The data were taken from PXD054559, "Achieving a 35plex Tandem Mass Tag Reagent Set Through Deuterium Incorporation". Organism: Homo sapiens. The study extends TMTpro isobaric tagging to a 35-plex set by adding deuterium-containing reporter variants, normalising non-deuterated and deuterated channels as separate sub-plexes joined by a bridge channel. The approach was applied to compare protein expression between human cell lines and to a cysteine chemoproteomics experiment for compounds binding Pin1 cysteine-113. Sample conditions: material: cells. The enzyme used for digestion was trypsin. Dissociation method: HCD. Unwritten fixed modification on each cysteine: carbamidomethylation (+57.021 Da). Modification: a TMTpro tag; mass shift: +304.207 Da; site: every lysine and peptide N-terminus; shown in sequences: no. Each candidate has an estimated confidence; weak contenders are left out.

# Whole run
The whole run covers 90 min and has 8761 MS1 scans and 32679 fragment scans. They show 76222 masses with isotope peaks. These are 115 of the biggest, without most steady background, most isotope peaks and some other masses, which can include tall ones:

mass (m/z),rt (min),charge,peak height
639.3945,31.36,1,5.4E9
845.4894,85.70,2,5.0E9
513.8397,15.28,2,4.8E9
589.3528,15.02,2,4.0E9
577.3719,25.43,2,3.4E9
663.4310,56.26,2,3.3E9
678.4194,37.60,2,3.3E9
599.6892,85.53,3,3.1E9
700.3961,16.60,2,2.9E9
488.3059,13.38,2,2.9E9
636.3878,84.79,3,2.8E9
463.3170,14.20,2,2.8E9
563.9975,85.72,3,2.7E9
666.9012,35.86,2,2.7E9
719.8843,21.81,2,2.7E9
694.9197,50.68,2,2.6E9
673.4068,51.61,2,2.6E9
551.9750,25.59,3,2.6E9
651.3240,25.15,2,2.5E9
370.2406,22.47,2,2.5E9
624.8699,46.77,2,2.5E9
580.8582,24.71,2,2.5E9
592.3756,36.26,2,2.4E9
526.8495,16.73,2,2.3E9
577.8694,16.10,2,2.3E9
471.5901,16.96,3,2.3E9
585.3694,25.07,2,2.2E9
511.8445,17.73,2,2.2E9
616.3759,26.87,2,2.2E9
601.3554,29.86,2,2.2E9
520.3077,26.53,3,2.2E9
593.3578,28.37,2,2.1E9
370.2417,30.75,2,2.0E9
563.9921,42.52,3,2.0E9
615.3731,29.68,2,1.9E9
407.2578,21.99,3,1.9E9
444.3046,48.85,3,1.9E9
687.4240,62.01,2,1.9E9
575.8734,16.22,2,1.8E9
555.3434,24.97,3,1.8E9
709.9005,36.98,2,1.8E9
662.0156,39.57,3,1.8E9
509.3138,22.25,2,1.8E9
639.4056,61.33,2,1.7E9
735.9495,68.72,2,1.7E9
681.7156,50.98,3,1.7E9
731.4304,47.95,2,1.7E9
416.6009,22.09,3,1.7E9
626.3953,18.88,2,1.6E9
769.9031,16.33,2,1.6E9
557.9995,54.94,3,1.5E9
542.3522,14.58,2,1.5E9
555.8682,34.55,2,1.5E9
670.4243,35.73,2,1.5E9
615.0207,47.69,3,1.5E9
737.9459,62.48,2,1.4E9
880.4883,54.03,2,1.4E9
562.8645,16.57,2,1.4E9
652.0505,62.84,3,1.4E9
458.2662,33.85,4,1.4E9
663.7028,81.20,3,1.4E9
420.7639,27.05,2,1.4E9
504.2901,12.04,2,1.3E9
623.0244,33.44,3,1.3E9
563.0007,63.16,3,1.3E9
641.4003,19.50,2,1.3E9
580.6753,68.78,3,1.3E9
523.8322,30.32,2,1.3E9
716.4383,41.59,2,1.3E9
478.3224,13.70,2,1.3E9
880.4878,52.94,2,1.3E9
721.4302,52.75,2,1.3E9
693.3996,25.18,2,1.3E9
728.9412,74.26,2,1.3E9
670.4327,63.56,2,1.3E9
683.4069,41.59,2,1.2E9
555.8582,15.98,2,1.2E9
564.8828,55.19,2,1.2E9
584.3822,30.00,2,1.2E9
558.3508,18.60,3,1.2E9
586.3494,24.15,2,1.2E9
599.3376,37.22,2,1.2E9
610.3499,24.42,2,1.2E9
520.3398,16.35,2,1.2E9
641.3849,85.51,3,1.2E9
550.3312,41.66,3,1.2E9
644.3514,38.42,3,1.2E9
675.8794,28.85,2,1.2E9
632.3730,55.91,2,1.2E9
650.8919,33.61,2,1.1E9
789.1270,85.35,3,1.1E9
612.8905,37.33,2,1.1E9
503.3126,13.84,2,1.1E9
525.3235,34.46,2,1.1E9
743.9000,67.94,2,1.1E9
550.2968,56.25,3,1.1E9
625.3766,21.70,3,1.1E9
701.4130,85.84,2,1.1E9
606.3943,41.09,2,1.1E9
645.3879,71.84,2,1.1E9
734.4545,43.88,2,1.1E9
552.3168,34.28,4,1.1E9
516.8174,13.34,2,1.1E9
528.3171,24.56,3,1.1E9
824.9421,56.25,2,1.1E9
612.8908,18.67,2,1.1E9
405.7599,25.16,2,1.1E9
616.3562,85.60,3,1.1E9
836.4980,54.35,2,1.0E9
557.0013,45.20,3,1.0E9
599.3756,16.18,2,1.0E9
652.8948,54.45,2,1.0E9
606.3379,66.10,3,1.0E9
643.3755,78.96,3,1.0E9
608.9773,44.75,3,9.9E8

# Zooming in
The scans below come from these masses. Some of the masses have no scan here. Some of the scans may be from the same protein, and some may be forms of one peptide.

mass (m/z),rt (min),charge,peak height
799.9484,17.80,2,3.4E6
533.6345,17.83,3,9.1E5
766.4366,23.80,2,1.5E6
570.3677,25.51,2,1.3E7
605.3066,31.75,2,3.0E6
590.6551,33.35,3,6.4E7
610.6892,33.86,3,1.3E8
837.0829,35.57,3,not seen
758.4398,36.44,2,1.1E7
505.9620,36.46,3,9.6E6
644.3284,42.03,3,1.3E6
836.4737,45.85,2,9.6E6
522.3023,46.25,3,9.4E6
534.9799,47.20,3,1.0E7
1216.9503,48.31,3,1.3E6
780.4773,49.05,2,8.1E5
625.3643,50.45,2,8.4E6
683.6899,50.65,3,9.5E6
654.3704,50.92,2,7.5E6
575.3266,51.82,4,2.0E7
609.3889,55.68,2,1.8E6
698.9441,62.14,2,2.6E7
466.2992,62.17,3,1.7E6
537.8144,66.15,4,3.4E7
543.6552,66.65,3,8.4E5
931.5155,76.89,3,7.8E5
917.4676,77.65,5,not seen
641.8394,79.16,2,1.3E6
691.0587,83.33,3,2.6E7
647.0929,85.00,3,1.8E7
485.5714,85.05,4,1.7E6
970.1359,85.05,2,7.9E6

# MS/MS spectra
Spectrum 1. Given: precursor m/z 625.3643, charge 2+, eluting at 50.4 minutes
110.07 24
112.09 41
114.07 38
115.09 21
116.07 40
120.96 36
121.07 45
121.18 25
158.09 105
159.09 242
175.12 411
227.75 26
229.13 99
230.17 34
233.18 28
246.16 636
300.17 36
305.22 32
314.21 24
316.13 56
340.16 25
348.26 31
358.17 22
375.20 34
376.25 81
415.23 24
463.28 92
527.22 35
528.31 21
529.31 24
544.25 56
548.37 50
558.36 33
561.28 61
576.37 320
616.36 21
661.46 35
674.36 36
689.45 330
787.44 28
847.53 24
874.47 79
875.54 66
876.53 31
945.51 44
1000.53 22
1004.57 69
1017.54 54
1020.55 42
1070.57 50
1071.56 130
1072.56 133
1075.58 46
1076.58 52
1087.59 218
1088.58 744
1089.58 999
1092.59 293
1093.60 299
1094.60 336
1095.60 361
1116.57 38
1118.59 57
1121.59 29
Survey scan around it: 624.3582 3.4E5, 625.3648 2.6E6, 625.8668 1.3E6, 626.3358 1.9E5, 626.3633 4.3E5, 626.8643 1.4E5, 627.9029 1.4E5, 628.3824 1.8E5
Assigned peaks: {"imm. R-17": 112.09, "y1-17": 158.09, "imm. W": 159.09, "y1": 175.12, "y2-17": 229.13, "y2": 246.16, "intact tag": 305.22, "int. SLI": 314.21, "a1": 348.26, "y3-17": 358.17, "y3": 375.20, "b1": 376.25, "b2": 463.28, "y4-17": 544.25, "a3": 548.37, "b3-18": 558.36, "y4": 561.28, "b3": 576.37, "precursor-18(2+)": 616.36, "a4": 661.46, "y5": 674.36, "b4": 689.45, "y6": 787.44, "a5": 847.53, "y7": 874.47, "b5": 875.54, "b6": 1004.57}
Matches: {"ASLIWEAR": 0.99}
From: Uncharacterized protein KIAA1671 (KIAA1671, Q9BY89)

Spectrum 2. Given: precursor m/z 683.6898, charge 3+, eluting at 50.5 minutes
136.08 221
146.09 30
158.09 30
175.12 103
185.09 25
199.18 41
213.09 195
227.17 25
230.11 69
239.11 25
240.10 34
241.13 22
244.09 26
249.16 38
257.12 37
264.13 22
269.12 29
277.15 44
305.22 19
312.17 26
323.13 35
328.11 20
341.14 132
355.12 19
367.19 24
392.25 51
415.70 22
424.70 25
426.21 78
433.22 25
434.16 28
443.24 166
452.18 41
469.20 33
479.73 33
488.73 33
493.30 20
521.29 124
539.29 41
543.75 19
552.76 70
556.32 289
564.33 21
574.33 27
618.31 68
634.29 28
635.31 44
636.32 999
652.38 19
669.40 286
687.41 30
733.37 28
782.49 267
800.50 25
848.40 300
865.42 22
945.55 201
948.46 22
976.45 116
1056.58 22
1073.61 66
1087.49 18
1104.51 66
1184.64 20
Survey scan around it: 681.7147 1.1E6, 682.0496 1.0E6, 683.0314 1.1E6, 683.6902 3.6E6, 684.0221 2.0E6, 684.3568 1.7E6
Assigned peaks: no assignments
Matches: none found

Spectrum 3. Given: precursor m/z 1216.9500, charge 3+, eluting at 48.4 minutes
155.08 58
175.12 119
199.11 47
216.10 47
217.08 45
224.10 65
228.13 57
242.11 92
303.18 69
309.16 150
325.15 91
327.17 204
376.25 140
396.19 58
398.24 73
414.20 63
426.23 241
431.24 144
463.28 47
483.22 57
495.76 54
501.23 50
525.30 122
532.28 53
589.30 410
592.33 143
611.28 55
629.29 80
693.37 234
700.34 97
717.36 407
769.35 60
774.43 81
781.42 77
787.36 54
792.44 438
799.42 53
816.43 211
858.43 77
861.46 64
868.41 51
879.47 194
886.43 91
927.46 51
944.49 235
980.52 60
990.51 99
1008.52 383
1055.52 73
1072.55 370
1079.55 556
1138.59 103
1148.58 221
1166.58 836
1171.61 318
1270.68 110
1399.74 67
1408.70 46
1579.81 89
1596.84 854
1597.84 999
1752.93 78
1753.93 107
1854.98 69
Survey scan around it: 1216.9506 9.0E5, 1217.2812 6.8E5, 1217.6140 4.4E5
Assigned peaks: {"int. PG": 155.08, "y1": 175.12, "int. PT": 199.11, "int. SQ": 216.10, "int. SE": 217.08, "int. SPG-18": 224.10, "int. VQ": 228.13, "int. SPG": 242.11, "y2": 303.18, "b1": 376.25, "int. PGSTA": 414.20, "y3": 431.24, "b2": 463.28, "int. PGSTAS": 501.23, "y4": 532.28, "y5": 589.30, "b3": 592.33, "b4": 693.37, "y6-17": 700.34, "y6": 717.36, "b5-18": 774.43, "b5": 792.44, "y14(2+)": 799.42, "y7": 816.43, "b6-18": 861.46, "b6": 879.47, "y8-17": 927.46, "y8": 944.49, "a7": 980.52, "b7-18": 990.51, "b7": 1008.52, "y9-17": 1055.52, "y9": 1072.55, "b8": 1079.55, "a9": 1138.59, "b9-18": 1148.58, "b9": 1166.58, "y10": 1171.61, "y11": 1270.68, "y14-18": 1579.81, "y14": 1597.84, "y16": 1753.93}
Matches: {"ASETVSEASPGSTASQTGVPTQ(deam)VVQQVQGTQQR": 0.55, "ASETVSEASPGSTASQTGVPTQVVQQVQGTQQR isolated at M+1": 0.30, "ASETVSEASPGSTASQ(deam)TGVPTQVVQQVQGTQQR": 0.10}
From: MHC class II regulatory factor RFX1 (RFX1, P22670)

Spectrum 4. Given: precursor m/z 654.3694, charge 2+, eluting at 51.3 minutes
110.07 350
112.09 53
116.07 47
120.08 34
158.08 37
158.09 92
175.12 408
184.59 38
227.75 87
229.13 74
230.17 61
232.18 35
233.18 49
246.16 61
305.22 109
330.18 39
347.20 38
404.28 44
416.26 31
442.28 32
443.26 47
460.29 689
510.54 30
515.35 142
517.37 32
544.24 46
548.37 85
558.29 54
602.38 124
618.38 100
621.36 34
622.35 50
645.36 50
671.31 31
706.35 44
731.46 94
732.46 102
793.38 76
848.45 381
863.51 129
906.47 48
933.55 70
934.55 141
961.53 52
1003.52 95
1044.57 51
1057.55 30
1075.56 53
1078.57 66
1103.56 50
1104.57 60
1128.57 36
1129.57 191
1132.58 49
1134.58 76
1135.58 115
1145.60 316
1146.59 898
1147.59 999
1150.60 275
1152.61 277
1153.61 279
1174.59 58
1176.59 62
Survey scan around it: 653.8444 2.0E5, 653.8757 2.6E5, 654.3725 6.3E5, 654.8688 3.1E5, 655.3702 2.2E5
Assigned peaks: {"imm. R-17": 112.09, "y1-17": 158.09, "y1": 175.12, "y2-17": 229.13, "y2": 246.16, "intact tag": 305.22, "y3-17": 330.18, "y3": 347.20, "y4-18": 442.28, "y4-17": 443.26, "y4": 460.29, "b2": 515.35, "y5-17": 558.29, "b3": 602.38, "precursor-18(2+)": 645.36, "y6": 706.35, "y7": 793.38, "b5": 848.45, "y8": 906.47, "b6": 961.53, "b7-18": 1044.57}
Matches: {"PLSMDLTAR": 0.99}
From: Uncharacterized protein KIAA1671 (KIAA1671, Q9BY89)

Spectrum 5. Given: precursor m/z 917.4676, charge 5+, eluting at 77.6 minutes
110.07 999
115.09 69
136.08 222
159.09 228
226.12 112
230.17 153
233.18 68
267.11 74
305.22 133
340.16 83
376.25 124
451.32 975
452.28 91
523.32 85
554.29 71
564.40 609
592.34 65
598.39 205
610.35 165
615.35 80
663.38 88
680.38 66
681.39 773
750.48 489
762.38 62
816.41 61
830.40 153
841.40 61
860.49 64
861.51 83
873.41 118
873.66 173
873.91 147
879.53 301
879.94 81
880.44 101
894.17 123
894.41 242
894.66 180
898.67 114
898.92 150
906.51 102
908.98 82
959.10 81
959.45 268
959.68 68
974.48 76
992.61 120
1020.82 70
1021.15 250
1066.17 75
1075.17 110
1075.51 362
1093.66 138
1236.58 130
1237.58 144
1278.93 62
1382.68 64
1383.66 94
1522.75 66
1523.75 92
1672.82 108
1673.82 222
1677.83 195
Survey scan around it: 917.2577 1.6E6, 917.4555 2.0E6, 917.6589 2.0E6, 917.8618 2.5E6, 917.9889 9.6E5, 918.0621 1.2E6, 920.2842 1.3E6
Assigned peaks: {"imm. H": 110.07, "imm. Y": 136.08, "imm. W": 159.09, "int. PQ": 226.12, "int. HE": 267.11, "intact tag": 305.22, "int. PQN": 340.16, "b1": 376.25, "y1": 451.32, "b2": 523.32, "y2": 564.40, "b3-18": 592.34, "b3": 610.35, "b4-18": 663.38, "y8(2+)": 680.38, "b4": 681.39, "y3": 750.48, "b13(2+)": 830.40, "y4-18": 861.51, "y4": 879.53, "b14(2+)": 879.94, "b14(2+) isotope": 880.44, "b6": 906.51, "y5": 992.61, "b27(3+)": 1020.82, "b27(3+) isotope": 1021.15, "b28(3+)": 1075.17, "b28(3+) isotope": 1075.51, "y6": 1093.66, "b12": 1522.75, "b12 isotope": 1523.75, "y27(2+)": 1673.82}
Matches: {"AFSAPQNSESQAHVSGGGDDSSRPTVWYHETLEWLK isolated at M+1": 0.90}
From: DNA mismatch repair protein Msh6 (MSH6, P52701)

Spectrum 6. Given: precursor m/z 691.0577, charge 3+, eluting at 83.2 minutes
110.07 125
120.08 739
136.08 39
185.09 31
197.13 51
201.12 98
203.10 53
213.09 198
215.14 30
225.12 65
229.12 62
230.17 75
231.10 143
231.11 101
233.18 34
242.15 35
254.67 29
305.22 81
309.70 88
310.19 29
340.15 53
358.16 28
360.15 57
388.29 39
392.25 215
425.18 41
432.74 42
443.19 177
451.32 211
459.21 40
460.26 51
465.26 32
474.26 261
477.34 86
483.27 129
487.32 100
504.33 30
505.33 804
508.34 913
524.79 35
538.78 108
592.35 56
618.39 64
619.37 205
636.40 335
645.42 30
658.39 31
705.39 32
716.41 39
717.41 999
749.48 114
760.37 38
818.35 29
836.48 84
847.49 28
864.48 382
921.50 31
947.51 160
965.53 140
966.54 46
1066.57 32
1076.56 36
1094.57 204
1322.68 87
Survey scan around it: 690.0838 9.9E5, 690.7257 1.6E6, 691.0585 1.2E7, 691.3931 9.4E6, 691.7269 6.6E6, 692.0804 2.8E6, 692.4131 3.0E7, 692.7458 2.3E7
Assigned peaks: {"imm. F": 120.08, "int. PD-28": 185.09, "int. LD-28": 201.12, "int. TE-28": 203.10, "int. PD": 213.09, "int. LD": 229.12, "int. TE": 231.10, "int. LQ": 242.15, "y2(2+)": 254.67, "intact tag": 305.22, "y3-17(2+)": 310.19, "int. ELD-18": 340.15, "int. ELD": 358.16, "int. PDF": 360.15, "b1": 392.25, "y1": 451.32, "int. TELD": 459.21, "a2": 477.34, "b2-18": 487.32, "b2": 505.33, "y2": 508.34, "y3-18": 618.39, "y3-17": 619.37, "y3": 636.40, "b4": 717.41, "y4": 749.48, "a5": 836.48, "y5-17": 847.49, "b5": 864.48, "b6-18": 947.51, "b6": 965.53, "a7": 1066.57, "b7-18": 1076.56, "b7": 1094.57, "b9": 1322.68}
Matches: {"SLPDFTELDLQGK": 0.99}
From: MHC class II regulatory factor RFX1 (RFX1, P22670)

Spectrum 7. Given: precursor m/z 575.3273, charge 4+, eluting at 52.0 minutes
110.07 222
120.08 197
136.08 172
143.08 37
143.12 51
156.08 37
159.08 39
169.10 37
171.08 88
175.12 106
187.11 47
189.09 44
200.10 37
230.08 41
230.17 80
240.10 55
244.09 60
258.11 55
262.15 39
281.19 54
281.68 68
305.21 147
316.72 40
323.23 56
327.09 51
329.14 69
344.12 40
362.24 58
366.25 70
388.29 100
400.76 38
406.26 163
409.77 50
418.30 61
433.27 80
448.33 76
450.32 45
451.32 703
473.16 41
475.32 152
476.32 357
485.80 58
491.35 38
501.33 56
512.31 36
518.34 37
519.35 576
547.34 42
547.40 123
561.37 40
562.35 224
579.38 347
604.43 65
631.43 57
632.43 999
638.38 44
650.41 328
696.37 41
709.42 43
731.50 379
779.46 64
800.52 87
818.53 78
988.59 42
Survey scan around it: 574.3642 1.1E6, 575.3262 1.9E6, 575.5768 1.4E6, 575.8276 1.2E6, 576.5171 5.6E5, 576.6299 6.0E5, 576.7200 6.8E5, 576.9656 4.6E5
Assigned peaks: {"int. SA": 159.08, "int. VS-18": 169.10, "int. ST-18": 171.08, "int. VS": 187.11, "int. ST": 189.09, "int. AQ": 200.10, "int. DN": 230.08, "int. NE": 244.09, "y2-17(2+)": 281.68, "intact tag": 305.21, "int. VDN": 329.14, "int. DNN": 344.12, "b1": 406.26, "y1": 451.32, "int. DNNE": 473.16, "a2": 491.35, "b2-18": 501.33, "b2": 519.35, "y2-18": 561.37, "y2-17": 562.35, "y2": 579.38, "a3": 604.43, "b3": 632.43, "y3": 650.41, "b4": 731.50, "y4": 779.46, "b5-18": 800.52, "b5": 818.53, "b7-18": 988.59}
Matches: {"TLLVSTSAVDNNEAQK": 0.99}
From: RNA-binding protein 26 (RBM26, Q5T8P6)

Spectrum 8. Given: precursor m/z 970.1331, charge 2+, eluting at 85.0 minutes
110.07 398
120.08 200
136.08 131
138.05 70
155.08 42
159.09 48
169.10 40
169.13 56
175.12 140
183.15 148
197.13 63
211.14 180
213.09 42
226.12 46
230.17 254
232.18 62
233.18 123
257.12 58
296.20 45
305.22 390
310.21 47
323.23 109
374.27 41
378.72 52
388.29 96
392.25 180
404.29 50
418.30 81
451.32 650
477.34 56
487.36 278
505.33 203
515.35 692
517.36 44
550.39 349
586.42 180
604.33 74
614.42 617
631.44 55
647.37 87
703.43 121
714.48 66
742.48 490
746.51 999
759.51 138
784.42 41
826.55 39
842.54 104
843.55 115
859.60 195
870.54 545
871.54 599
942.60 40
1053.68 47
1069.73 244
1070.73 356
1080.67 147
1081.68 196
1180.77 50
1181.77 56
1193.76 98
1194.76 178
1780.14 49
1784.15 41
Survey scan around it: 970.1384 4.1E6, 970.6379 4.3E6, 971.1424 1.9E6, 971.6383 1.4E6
Assigned peaks: {"int. PV-28": 169.13, "int. PI-28": 183.15, "int. PV": 197.13, "int. PI": 211.14, "int. QP": 226.12, "int. QQ": 257.12, "int. PVV": 296.20, "intact tag": 305.22, "int. LPV": 310.21, "a1": 374.27, "y1": 451.32, "a2": 487.36, "b2": 515.35, "y2": 550.39, "a3": 586.42, "b3": 614.42, "y3-18": 631.44, "a4": 714.48, "b4": 742.48, "y4": 746.51, "a5": 842.54, "y5": 859.60, "b5": 870.54, "b5 isotope": 871.54, "y7": 1069.73, "b7": 1080.67, "b7 isotope": 1081.68, "y8-17": 1180.77, "y8-17 isotope": 1181.77, "b8": 1193.76}
Matches: {"PLVQQPILPVVK": 0.99}
From: RNA-binding protein 26 (RBM26, Q5T8P6)

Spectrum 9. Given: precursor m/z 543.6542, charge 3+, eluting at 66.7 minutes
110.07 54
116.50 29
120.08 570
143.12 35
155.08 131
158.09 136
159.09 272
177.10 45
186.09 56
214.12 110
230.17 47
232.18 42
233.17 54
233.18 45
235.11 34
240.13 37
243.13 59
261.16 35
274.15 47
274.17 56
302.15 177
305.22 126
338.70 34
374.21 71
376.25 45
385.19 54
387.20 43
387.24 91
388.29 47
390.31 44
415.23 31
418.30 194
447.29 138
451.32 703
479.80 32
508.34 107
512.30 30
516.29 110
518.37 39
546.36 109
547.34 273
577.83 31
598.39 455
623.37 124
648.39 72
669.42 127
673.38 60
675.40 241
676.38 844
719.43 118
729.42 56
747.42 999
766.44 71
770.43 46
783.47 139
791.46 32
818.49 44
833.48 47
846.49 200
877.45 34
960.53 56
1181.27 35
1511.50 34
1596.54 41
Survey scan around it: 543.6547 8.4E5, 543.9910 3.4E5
Assigned peaks: {"imm. F": 120.08, "int. NA-28": 158.09, "int. NA": 186.09, "int. VN": 214.12, "intact tag": 305.22, "a1": 390.31, "b1": 418.30, "y1": 451.32, "b2": 547.34, "y2": 598.39, "a3": 648.39, "y3": 669.42, "b3": 676.38, "a4": 719.43, "b4-18": 729.42, "b4": 747.42, "y4-17": 766.44, "y4": 783.47, "a5": 818.49, "b5": 846.49, "b6": 960.53}
Matches: {"IEEAVNAFK": 0.99}
From: Aspartyl/asparaginyl beta-hydroxylase (ASPH, Q12797)

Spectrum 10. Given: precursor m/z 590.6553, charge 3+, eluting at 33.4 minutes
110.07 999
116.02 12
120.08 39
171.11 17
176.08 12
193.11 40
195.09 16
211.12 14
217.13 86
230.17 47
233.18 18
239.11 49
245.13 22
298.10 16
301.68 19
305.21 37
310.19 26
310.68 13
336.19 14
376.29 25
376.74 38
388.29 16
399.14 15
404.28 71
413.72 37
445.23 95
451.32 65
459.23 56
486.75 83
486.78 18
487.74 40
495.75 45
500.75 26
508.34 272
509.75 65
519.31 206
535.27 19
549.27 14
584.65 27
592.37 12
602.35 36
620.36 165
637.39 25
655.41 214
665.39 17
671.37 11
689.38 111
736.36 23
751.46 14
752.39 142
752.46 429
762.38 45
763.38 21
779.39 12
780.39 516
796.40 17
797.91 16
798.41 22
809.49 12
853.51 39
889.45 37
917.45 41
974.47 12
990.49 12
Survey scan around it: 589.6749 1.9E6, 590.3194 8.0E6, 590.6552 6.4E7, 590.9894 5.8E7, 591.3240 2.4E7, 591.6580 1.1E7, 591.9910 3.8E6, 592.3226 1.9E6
Assigned peaks: {"imm. H": 110.07, "imm. F": 120.08, "int. HT-28": 211.12, "int. PF-28": 217.13, "int. HT": 239.11, "int. PF": 245.13, "int. CH": 298.10, "intact tag": 305.21, "a1": 376.29, "y4(2+)": 376.74, "int. TCH": 399.14, "b1": 404.28, "y1": 451.32, "b5(2+)": 459.23, "y6-18(2+)": 486.78, "b6-18(2+)": 500.75, "y2": 508.34, "b6(2+)": 509.75, "b2": 519.31, "b7-18(2+)": 549.27, "precursor-18(3+)": 584.65, "b3-18": 602.35, "b3": 620.36, "y3": 655.41, "a4": 752.39, "y4": 752.46, "b4-18": 762.38, "b4": 780.39, "y5": 853.51, "a5": 889.45, "b5": 917.45}
Matches: {"VDTCHTPFGK": 0.99}
From: DNA mismatch repair protein Msh6 (MSH6, P52701)

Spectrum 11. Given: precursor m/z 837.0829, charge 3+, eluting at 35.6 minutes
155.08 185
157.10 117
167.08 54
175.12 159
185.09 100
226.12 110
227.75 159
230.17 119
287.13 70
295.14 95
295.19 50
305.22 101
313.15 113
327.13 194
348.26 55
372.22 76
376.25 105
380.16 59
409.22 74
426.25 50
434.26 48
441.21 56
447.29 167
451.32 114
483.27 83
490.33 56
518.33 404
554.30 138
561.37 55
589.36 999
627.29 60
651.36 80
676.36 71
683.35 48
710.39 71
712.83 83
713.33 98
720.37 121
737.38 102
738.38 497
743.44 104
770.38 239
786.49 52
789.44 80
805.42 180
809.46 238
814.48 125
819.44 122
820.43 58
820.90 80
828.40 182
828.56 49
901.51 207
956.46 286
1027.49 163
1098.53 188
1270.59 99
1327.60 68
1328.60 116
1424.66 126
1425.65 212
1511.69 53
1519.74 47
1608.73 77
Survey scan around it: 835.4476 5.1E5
Assigned peaks: {"int. PG": 155.08, "int. SP-28": 157.10, "int. SP-18": 167.08, "y1": 175.12, "int. SP": 185.09, "int. APG": 226.12, "intact tag": 305.22, "int. PGAS": 313.15, "int. PGGD": 327.13, "a1": 348.26, "b1": 376.25, "y4-17": 409.22, "y4": 426.25, "b2": 447.29, "y5": 483.27, "a3": 490.33, "b3": 518.33, "y6": 554.30, "a4": 561.37, "b4": 589.36, "y13-17(2+)": 627.29, "y7": 683.35, "y15(2+)": 712.83, "y15(2+) isotope": 713.33, "b6": 743.44, "y8": 770.38, "b7": 814.48, "b8": 901.51, "y9": 956.46, "y10": 1027.49, "y11": 1098.53, "y13": 1270.59, "y14": 1327.60, "y15": 1424.66, "y15 isotope": 1425.65, "y16": 1511.69, "y17": 1608.73}
Matches: {"AAAAPGASPSPGGDAAWSEAGPGPR": 0.99}
From: DNA mismatch repair protein Msh6 (MSH6, P52701)

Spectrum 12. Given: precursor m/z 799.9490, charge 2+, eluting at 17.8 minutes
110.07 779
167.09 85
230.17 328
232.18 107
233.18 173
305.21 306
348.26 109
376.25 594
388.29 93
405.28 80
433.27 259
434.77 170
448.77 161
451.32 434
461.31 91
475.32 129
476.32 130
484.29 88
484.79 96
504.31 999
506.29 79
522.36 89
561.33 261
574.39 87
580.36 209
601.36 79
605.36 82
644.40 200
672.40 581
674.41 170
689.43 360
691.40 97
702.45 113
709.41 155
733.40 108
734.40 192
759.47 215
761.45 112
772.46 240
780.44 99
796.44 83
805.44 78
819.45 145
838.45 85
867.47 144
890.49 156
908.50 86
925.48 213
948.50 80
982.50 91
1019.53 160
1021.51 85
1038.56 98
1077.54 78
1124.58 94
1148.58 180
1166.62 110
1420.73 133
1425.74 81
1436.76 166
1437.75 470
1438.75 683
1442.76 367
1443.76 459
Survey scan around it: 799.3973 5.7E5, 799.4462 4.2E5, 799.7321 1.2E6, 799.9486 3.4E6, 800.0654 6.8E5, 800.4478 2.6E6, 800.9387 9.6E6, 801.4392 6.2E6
Assigned peaks: {"intact tag": 305.21, "a1": 348.26, "b1": 376.25, "y1": 451.32, "b2": 475.32, "y2": 522.36, "b4": 691.40, "y4": 780.44, "b6": 819.45, "y6-18": 890.49, "y6": 908.50, "b7": 948.50, "y7-18": 1019.53, "b8": 1077.54, "y8": 1124.58, "b9": 1148.58}
Matches: {"AVSEGAEEAK": 0.95}
From: Uncharacterized protein KIAA1671 (KIAA1671, Q9BY89)
Probably mixed in: QQLSEEEK [z=2] - b2 561.33, y2 580.36, b3 674.41, y3 709.41, b4 761.45, y4 838.45, y5 925.48, y7 1166.62

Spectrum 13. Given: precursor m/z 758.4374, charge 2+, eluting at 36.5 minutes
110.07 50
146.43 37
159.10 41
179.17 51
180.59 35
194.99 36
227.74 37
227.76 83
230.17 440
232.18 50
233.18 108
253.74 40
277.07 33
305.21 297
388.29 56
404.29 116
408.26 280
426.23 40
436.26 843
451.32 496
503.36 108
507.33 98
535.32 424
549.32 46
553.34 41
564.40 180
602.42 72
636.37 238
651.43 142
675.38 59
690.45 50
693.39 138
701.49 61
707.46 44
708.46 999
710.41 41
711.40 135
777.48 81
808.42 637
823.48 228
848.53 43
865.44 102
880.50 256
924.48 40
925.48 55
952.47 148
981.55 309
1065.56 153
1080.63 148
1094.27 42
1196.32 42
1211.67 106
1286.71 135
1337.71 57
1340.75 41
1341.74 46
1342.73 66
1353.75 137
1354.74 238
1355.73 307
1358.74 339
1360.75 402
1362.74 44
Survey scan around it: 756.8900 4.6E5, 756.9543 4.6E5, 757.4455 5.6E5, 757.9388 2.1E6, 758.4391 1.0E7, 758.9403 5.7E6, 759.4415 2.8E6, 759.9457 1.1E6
Assigned peaks: {"intact tag": 305.21, "a1": 408.26, "b1": 436.26, "y1": 451.32, "a2": 507.33, "b2": 535.32, "y2": 564.40, "b3": 636.37, "y3": 651.43, "b4-18": 675.38, "y4-18": 690.45, "b4": 693.39, "y4": 708.46, "b5": 808.42, "y5": 823.48, "b6": 865.44, "y6": 880.50, "a7": 924.48, "b7": 952.47, "y7": 981.55, "b8": 1065.56, "y8": 1080.63}
Matches: {"MVTGN(deam)GSLK": 0.99}
From: DNA mismatch repair protein Msh6 (MSH6, P52701)

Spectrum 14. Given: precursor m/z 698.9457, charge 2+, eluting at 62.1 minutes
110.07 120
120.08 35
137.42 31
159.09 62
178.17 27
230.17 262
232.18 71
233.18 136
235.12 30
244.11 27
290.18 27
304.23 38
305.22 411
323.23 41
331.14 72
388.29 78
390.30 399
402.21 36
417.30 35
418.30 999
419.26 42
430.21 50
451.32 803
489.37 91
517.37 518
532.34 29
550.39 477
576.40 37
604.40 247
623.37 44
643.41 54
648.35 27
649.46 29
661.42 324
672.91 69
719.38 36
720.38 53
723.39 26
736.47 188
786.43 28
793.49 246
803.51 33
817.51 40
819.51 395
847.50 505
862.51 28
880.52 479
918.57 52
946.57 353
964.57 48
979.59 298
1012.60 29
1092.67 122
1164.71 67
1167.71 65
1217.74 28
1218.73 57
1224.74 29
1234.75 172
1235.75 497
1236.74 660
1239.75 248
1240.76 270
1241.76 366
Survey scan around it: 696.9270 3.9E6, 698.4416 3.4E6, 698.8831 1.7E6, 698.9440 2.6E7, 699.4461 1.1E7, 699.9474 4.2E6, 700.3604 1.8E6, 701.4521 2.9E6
Assigned peaks: {"imm. W": 159.09, "int. GW": 244.11, "intact tag": 305.22, "int. SGW": 331.14, "a1": 390.30, "b1": 418.30, "int. VSGW": 430.21, "y1": 451.32, "a2": 489.37, "b2": 517.37, "y2": 550.39, "a3": 576.40, "b3": 604.40, "b4-18": 643.41, "b4": 661.42, "y3": 736.47, "y4": 793.49, "a5": 819.51, "b5": 847.50, "y5-18": 862.51, "y5": 880.52, "a6": 918.57, "b6": 946.57, "y6": 979.59}
Matches: {"LVSGWVK": 0.99}
From: Isocitrate dehydrogenase [NADP] cytoplasmic (IDH1, O75874)

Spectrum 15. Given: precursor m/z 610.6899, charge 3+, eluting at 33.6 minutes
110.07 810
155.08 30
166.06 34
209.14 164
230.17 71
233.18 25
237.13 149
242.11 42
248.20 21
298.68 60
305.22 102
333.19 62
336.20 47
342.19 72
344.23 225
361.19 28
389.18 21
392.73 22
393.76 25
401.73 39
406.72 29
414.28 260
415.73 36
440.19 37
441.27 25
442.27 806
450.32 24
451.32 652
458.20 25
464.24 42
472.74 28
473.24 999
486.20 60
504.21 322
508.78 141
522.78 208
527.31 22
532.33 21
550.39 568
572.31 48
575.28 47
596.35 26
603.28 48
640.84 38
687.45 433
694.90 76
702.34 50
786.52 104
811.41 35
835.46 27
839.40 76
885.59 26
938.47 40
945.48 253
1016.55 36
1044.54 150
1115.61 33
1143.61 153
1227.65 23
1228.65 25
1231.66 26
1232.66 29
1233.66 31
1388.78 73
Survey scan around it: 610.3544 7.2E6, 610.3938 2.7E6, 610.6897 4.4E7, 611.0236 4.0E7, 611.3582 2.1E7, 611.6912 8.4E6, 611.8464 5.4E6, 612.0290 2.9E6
Assigned peaks: {"imm. H": 110.07, "int. PG": 155.08, "int. VH-28": 209.14, "int. VH": 237.13, "int. PGS": 242.11, "b3(2+)": 298.68, "intact tag": 305.22, "b4-18(2+)": 333.19, "int. VVH": 336.20, "b4(2+)": 342.19, "y3(2+)": 344.23, "int. PGSF": 389.18, "y4(2+)": 393.76, "b5-18(2+)": 406.72, "a1": 414.28, "b5(2+)": 415.73, "b1": 442.27, "y1": 451.32, "b6-18(2+)": 464.24, "b6(2+)": 473.24, "int. PGSFD": 504.21, "b7(2+)": 522.78, "y2": 550.39, "b8(2+)": 572.31, "b3": 596.35, "int. PGSFDV": 603.28, "b9(2+)": 640.84, "y3": 687.45, "y10(2+)": 694.90, "y4": 786.52, "y5": 885.59, "b6": 945.48, "a7": 1016.55, "b7": 1044.54, "a8": 1115.61, "b8": 1143.61, "y10": 1388.78}
Matches: {"HPGSFDVVHVK": 0.99}
From: Small ribosomal subunit protein eS4, X isoform (RPS4X, P62701) (or a close relative)

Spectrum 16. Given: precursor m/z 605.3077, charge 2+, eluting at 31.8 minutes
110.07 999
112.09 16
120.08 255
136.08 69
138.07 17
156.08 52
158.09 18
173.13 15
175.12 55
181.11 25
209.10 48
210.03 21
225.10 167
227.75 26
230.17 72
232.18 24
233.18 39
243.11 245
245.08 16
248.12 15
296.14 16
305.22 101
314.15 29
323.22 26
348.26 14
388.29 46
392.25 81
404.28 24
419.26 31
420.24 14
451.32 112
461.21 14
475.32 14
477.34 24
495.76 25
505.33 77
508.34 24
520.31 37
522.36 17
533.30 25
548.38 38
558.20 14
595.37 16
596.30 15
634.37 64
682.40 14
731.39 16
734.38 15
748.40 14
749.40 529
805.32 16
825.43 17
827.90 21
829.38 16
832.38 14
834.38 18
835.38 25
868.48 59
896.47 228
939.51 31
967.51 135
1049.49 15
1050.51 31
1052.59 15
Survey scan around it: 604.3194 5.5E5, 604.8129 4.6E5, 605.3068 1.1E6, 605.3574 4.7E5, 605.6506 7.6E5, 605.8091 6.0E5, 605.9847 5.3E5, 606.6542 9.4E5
Assigned peaks: {"imm. H": 110.07, "imm. F": 120.08, "int. AH-28": 181.11, "int. AH": 209.10, "y2-18": 225.10, "y2": 243.11, "int. ED": 245.08, "y3-18": 296.14, "intact tag": 305.22, "y3": 314.15, "b1": 392.25, "y4": 461.21, "a2": 477.34, "b2": 505.33, "precursor-18(2+)": 596.30, "b3": 634.37, "b4-18": 731.39, "b4": 749.40, "a5": 868.48, "b5": 896.47, "a6": 939.51, "b6": 967.51}
Matches: {"SIEDFAHS": 0.99}
From: Isocitrate dehydrogenase [NADP] cytoplasmic (IDH1, O75874)

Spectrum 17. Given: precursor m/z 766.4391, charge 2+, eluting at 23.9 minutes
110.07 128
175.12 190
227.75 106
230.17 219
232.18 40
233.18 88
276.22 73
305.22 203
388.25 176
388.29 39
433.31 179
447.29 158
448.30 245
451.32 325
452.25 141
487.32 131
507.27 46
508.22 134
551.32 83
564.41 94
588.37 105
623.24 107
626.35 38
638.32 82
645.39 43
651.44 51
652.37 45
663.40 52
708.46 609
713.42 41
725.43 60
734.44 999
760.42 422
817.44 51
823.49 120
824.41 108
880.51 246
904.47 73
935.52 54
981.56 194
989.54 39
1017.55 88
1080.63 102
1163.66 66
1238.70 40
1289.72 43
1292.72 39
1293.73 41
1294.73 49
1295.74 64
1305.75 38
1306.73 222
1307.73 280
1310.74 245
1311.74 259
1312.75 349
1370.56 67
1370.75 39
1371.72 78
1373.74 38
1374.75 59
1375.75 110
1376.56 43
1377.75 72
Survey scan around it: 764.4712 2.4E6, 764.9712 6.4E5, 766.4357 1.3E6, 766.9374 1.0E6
Compared with scan 13, this peptide measures about 16.00 Da heavier. Shared peaks include that scan's y1, y2, y3, y4, y5, y6, y7 and y8. Moved by the same mass: scan 13's b1 to 452.25, b2 to 551.32, b3 to 652.37, b5 to 824.41.
Assigned peaks: {"intact tag": 305.22, "y1-18": 433.31, "y1": 451.32, "b1": 452.25, "b2-64": 487.32, "b2": 551.32, "y2": 564.41, "b3-64": 588.37, "b4-64": 645.39, "y3": 651.44, "b3": 652.37, "y4": 708.46, "precursor-64(2+)": 734.44, "b5-64": 760.42, "b6-64": 817.44, "y5": 823.49, "b5": 824.41, "y6": 880.51, "b7-64": 904.47, "y7": 981.56, "b8-64": 1017.55, "y8": 1080.63}
Matches: {"M(ox)VTGN(deam)GSLK": 0.99}
From: DNA mismatch repair protein Msh6 (MSH6, P52701)

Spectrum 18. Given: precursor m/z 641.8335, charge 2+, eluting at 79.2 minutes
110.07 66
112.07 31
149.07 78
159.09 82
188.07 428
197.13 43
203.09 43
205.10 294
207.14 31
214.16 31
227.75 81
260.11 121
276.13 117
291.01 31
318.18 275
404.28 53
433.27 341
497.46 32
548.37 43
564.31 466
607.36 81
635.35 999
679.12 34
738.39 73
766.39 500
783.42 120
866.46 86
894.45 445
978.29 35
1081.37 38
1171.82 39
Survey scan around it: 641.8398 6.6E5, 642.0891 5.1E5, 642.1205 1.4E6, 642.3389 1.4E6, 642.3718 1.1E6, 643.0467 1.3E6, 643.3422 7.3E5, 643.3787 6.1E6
Assigned peaks: {"imm. W": 159.09, "int. MA": 203.09, "y1": 205.10, "int. MQ": 260.11, "y2": 276.13, "b1": 433.27, "b2": 564.31, "a3": 607.36, "b3": 635.35, "a4": 738.39, "b4": 766.39, "a5": 866.46, "b5": 894.45}
Matches: {"QMAMQIAW": 0.99}
From: Plasminogen receptor (KT) (PLGRKT, Q9HBL7)

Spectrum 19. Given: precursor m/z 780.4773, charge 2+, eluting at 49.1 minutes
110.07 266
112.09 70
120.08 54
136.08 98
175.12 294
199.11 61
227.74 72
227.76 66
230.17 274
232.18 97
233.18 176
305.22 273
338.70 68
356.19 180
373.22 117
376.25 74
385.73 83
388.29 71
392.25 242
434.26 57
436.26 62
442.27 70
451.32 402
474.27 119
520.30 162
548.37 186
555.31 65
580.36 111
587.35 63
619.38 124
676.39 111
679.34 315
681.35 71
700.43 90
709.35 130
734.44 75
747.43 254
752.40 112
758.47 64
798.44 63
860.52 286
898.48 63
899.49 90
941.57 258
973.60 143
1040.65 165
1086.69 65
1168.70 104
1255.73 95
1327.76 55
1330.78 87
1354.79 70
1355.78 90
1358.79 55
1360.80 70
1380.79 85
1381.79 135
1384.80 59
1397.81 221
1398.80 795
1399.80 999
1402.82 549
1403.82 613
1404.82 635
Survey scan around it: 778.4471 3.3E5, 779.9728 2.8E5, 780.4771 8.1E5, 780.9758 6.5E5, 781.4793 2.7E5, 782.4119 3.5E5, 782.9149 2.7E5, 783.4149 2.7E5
Assigned peaks: {"imm. R-17": 112.09, "y1": 175.12, "intact tag": 305.22, "y3-17": 356.19, "y3": 373.22, "b1": 392.25, "y4": 474.27, "b2": 520.30, "y5": 587.35, "b3": 619.38, "b4": 676.39, "y6": 700.43, "b5": 747.43, "b6": 860.52, "y9": 941.57, "b7": 973.60, "y10": 1040.65, "b8": 1086.69, "y11": 1168.70}
Matches: {"SQVGAIIITPTR": 0.99}
From: ATP-dependent RNA helicase DDX55 (DDX55, Q8NHQ9)

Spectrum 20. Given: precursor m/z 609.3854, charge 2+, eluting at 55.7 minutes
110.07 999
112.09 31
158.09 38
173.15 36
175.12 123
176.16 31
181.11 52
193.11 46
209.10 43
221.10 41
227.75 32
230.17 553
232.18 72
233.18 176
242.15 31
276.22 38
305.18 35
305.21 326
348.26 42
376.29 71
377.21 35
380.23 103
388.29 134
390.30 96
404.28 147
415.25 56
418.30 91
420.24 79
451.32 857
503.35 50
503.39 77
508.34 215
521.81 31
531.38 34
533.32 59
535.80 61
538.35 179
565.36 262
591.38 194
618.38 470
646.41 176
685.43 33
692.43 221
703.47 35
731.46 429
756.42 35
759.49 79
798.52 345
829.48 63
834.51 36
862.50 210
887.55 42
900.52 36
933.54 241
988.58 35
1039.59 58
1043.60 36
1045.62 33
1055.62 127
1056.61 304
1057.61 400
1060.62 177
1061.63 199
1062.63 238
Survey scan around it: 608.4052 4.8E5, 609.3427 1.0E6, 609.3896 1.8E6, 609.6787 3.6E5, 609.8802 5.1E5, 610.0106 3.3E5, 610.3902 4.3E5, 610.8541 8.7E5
Assigned peaks: {"imm. R-17": 112.09, "y1-17": 158.09, "y1": 175.12, "intact tag": 305.21, "b1": 420.24, "b2": 533.32, "b3": 646.41, "y6": 685.43, "b4": 759.49, "y7": 798.52, "b5": 887.55}
Matches: {"DLLLQVGR": 0.90}
From: Wee1-like protein kinase (WEE1, P30291)

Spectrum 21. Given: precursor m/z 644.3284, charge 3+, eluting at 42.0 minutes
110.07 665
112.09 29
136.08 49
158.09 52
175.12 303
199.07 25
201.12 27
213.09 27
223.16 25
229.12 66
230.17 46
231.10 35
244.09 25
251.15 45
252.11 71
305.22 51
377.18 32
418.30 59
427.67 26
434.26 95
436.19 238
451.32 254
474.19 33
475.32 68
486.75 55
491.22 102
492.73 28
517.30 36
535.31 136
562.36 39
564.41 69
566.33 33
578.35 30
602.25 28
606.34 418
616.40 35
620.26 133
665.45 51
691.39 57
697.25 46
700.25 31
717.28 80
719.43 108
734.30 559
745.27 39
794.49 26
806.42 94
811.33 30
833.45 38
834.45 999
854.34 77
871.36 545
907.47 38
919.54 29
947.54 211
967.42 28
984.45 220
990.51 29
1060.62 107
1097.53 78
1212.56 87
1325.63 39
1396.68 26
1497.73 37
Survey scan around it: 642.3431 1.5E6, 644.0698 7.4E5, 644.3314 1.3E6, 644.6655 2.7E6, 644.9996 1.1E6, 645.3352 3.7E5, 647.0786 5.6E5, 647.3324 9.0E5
Assigned peaks: {"imm. H": 110.07, "imm. R-17": 112.09, "y1-17": 158.09, "y1": 175.12, "int. LD-28": 201.12, "int. LH-28": 223.16, "int. LD": 229.12, "int. NE": 244.09, "int. LH": 251.15, "int. HN": 252.11, "intact tag": 305.22, "y3": 377.18, "y7-17(2+)": 427.67, "b1": 434.26, "y7(2+)": 436.19, "y4-17": 474.19, "y4": 491.22, "y8(2+)": 492.73, "b2-18": 517.30, "b2": 535.31, "a3": 578.35, "y5-18": 602.25, "b3": 606.34, "y5": 620.26, "y6-17": 717.28, "b4": 719.43, "y6": 734.30, "b5": 834.45, "y7-17": 854.34, "y7": 871.36, "a6": 919.54, "b6": 947.54, "y8-17": 967.42, "y8": 984.45, "b7": 1060.62, "y9": 1097.53, "y10": 1212.56, "y11": 1325.63, "y12": 1396.68, "y13": 1497.73}
Matches: {"ETALDILHNENSDR": 0.99}
From: Merlin (NF2, P35240)

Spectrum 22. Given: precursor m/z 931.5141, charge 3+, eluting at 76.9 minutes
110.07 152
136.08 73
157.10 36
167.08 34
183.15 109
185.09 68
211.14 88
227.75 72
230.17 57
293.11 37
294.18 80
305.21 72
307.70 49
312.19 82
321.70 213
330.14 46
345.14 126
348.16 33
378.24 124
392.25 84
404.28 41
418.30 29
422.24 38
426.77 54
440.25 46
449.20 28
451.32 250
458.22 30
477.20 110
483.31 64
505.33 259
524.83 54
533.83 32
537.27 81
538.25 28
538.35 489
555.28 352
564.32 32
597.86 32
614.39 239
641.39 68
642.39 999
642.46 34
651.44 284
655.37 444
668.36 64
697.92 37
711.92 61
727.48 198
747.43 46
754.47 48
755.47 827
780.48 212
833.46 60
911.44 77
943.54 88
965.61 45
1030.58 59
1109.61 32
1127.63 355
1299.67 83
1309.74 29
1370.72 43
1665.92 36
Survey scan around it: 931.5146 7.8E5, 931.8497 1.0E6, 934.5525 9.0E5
Assigned peaks: {"imm. H": 110.07, "imm. Y": 136.08, "int. PS-28": 157.10, "int. PS-18": 167.08, "int. IP-28": 183.15, "int. PS": 185.09, "int. IP": 211.14, "int. YE": 293.11, "int. PLT-18": 294.18, "intact tag": 305.21, "int. PLT": 312.19, "b3(2+)": 321.70, "int. PSY-18": 330.14, "int. TQD": 345.14, "int. PSY": 348.16, "b4(2+)": 378.24, "b1": 392.25, "b5(2+)": 426.77, "int. PLTQ": 440.25, "y1": 451.32, "int. LTQD": 458.22, "int. PSYE": 477.20, "b6(2+)": 483.31, "b2": 505.33, "b7-18(2+)": 524.83, "b7(2+)": 533.83, "y2": 538.35, "int. PLTQD": 555.28, "y7(2+)": 564.32, "b8(2+)": 597.86, "a3": 614.39, "b3": 642.39, "y3": 651.44, "b9(2+)": 655.37, "int. PLTQDI": 668.36, "b10(2+)": 711.92, "a4": 727.48, "b11(2+)": 747.43, "b4": 755.47, "y4": 780.48, "b13(2+)": 833.46, "y5": 943.54, "b6": 965.61, "y6": 1030.58, "y7-18": 1109.61, "y7": 1127.63, "y9": 1299.67, "b9": 1309.74, "y10": 1370.72, "b13": 1665.92}
Matches: {"SLHIPLTQDIAGDPSYEISK": 0.99}
From: Protocadherin-7 (PCDH7, O60245)

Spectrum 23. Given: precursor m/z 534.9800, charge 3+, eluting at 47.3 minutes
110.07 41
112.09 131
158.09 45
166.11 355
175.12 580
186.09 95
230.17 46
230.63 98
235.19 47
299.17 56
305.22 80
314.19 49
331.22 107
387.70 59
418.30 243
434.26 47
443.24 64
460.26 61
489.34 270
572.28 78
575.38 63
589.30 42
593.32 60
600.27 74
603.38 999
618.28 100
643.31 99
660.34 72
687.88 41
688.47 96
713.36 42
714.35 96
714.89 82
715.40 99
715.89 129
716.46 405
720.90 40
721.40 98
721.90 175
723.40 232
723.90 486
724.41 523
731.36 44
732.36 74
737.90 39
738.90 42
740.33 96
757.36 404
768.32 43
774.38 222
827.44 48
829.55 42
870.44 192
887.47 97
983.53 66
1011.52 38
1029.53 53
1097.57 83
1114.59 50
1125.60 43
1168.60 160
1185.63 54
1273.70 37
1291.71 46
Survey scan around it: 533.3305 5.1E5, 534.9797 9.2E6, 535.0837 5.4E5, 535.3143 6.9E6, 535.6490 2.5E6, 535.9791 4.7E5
Assigned peaks: {"imm. R-17": 112.09, "y1-17": 158.09, "y2(2+)": 166.11, "y1": 175.12, "int. AN": 186.09, "y3(2+)": 230.63, "int. ANL": 299.17, "intact tag": 305.22, "y2-17": 314.19, "y2": 331.22, "y6(2+)": 387.70, "b1": 418.30, "y3-17": 443.24, "y3": 460.26, "b2": 489.34, "y4-17": 572.28, "a3": 575.38, "y4": 589.30, "y10(2+)": 593.32, "b3": 603.38, "y5-17": 643.31, "y5": 660.34, "a4": 688.47, "b4": 716.46, "y6-17": 757.36, "y6": 774.38, "b5": 829.55, "y7-17": 870.44, "y7": 887.47, "y8-17": 983.53, "y9-17": 1097.57, "y9": 1114.59, "y10-17": 1168.60, "y10": 1185.63}
Matches: {"LANLINAEERR": 0.99}
From: DNA mismatch repair protein Msh6 (MSH6, P52701)

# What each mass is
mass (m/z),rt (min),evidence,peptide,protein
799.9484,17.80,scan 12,AVSEGAEEAK,KIAA1671
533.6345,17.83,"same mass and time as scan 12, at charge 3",AVSEGAEEAK,KIAA1671
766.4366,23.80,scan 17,M(ox)VTGN(deam)GSLK,MSH6
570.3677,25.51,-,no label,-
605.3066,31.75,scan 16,SIEDFAHS,IDH1
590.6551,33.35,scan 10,VDTCHTPFGK,MSH6
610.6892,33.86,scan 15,HPGSFDVVHVK,RPS4X (or a close relative)
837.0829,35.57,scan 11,AAAAPGASPSPGGDAAWSEAGPGPR,MSH6
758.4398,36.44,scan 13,MVTGN(deam)GSLK,MSH6
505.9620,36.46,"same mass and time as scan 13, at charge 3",MVTGN(deam)GSLK,MSH6
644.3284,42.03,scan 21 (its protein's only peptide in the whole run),ETALDILHNENSDR,NF2 (rests on one peptide)
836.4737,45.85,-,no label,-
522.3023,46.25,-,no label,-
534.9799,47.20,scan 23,LANLINAEERR,MSH6
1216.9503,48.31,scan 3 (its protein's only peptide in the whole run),ASETVSEASPGSTASQTGVPTQ(deam)VVQQVQGTQQR (modification uncertain),RFX1 (rests on one peptide)
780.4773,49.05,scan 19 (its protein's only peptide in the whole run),SQVGAIIITPTR,DDX55 (rests on one peptide)
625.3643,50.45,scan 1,ASLIWEAR,KIAA1671
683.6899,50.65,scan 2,no label,-
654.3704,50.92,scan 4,PLSMDLTAR,KIAA1671
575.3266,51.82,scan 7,TLLVSTSAVDNNEAQK,RBM26
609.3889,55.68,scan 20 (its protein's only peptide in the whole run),DLLLQVGR,WEE1 (rests on one peptide)
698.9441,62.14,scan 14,LVSGWVK,IDH1
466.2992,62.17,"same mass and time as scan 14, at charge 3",LVSGWVK,IDH1
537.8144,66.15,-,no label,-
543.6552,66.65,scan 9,IEEAVNAFK,ASPH
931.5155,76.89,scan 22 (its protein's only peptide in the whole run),SLHIPLTQDIAGDPSYEISK,PCDH7 (rests on one peptide)
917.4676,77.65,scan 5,AFSAPQNSESQAHVSGGGDDSSRPTVWYHETLEWLK isolated at M+1,MSH6
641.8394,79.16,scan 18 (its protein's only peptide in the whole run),QMAMQIAW,PLGRKT (rests on one peptide)
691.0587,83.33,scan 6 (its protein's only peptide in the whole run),SLPDFTELDLQGK,RFX1 (rests on one peptide)
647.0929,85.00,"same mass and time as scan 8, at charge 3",PLVQQPILPVVK,RBM26
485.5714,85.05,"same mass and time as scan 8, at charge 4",PLVQQPILPVVK,RBM26
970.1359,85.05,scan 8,PLVQQPILPVVK,RBM26

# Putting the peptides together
- Scans 1, 4 and 12: 3 peptides of Uncharacterized protein KIAA1671 (KIAA1671, Q9BY89). These scans cover residues 159-168, 282-290 and 796-803 of its 1806 residues.
- Scans 3 and 6: 2 peptides of MHC class II regulatory factor RFX1 (RFX1, P22670). These scans cover residues 112-144 and 582-594 of its 979 residues.
- Scans 5, 10, 11, 13, 17 and 23: 5 peptides of DNA mismatch repair protein Msh6 (MSH6, P52701). These scans cover residues 34-58, 303-311, 339-374, 762-771 and 1015-1025 of its 1360 residues.
- Scans 7 and 8: 2 peptides of RNA-binding protein 26 (RBM26, Q5T8P6). These scans cover residues 622-633 and 710-725 of its 1007 residues.
- Scans 14 and 16: 2 peptides of Isocitrate dehydrogenase [NADP] cytoplasmic (IDH1, O75874). These scans cover residues 120-126 and 188-195 of its 414 residues.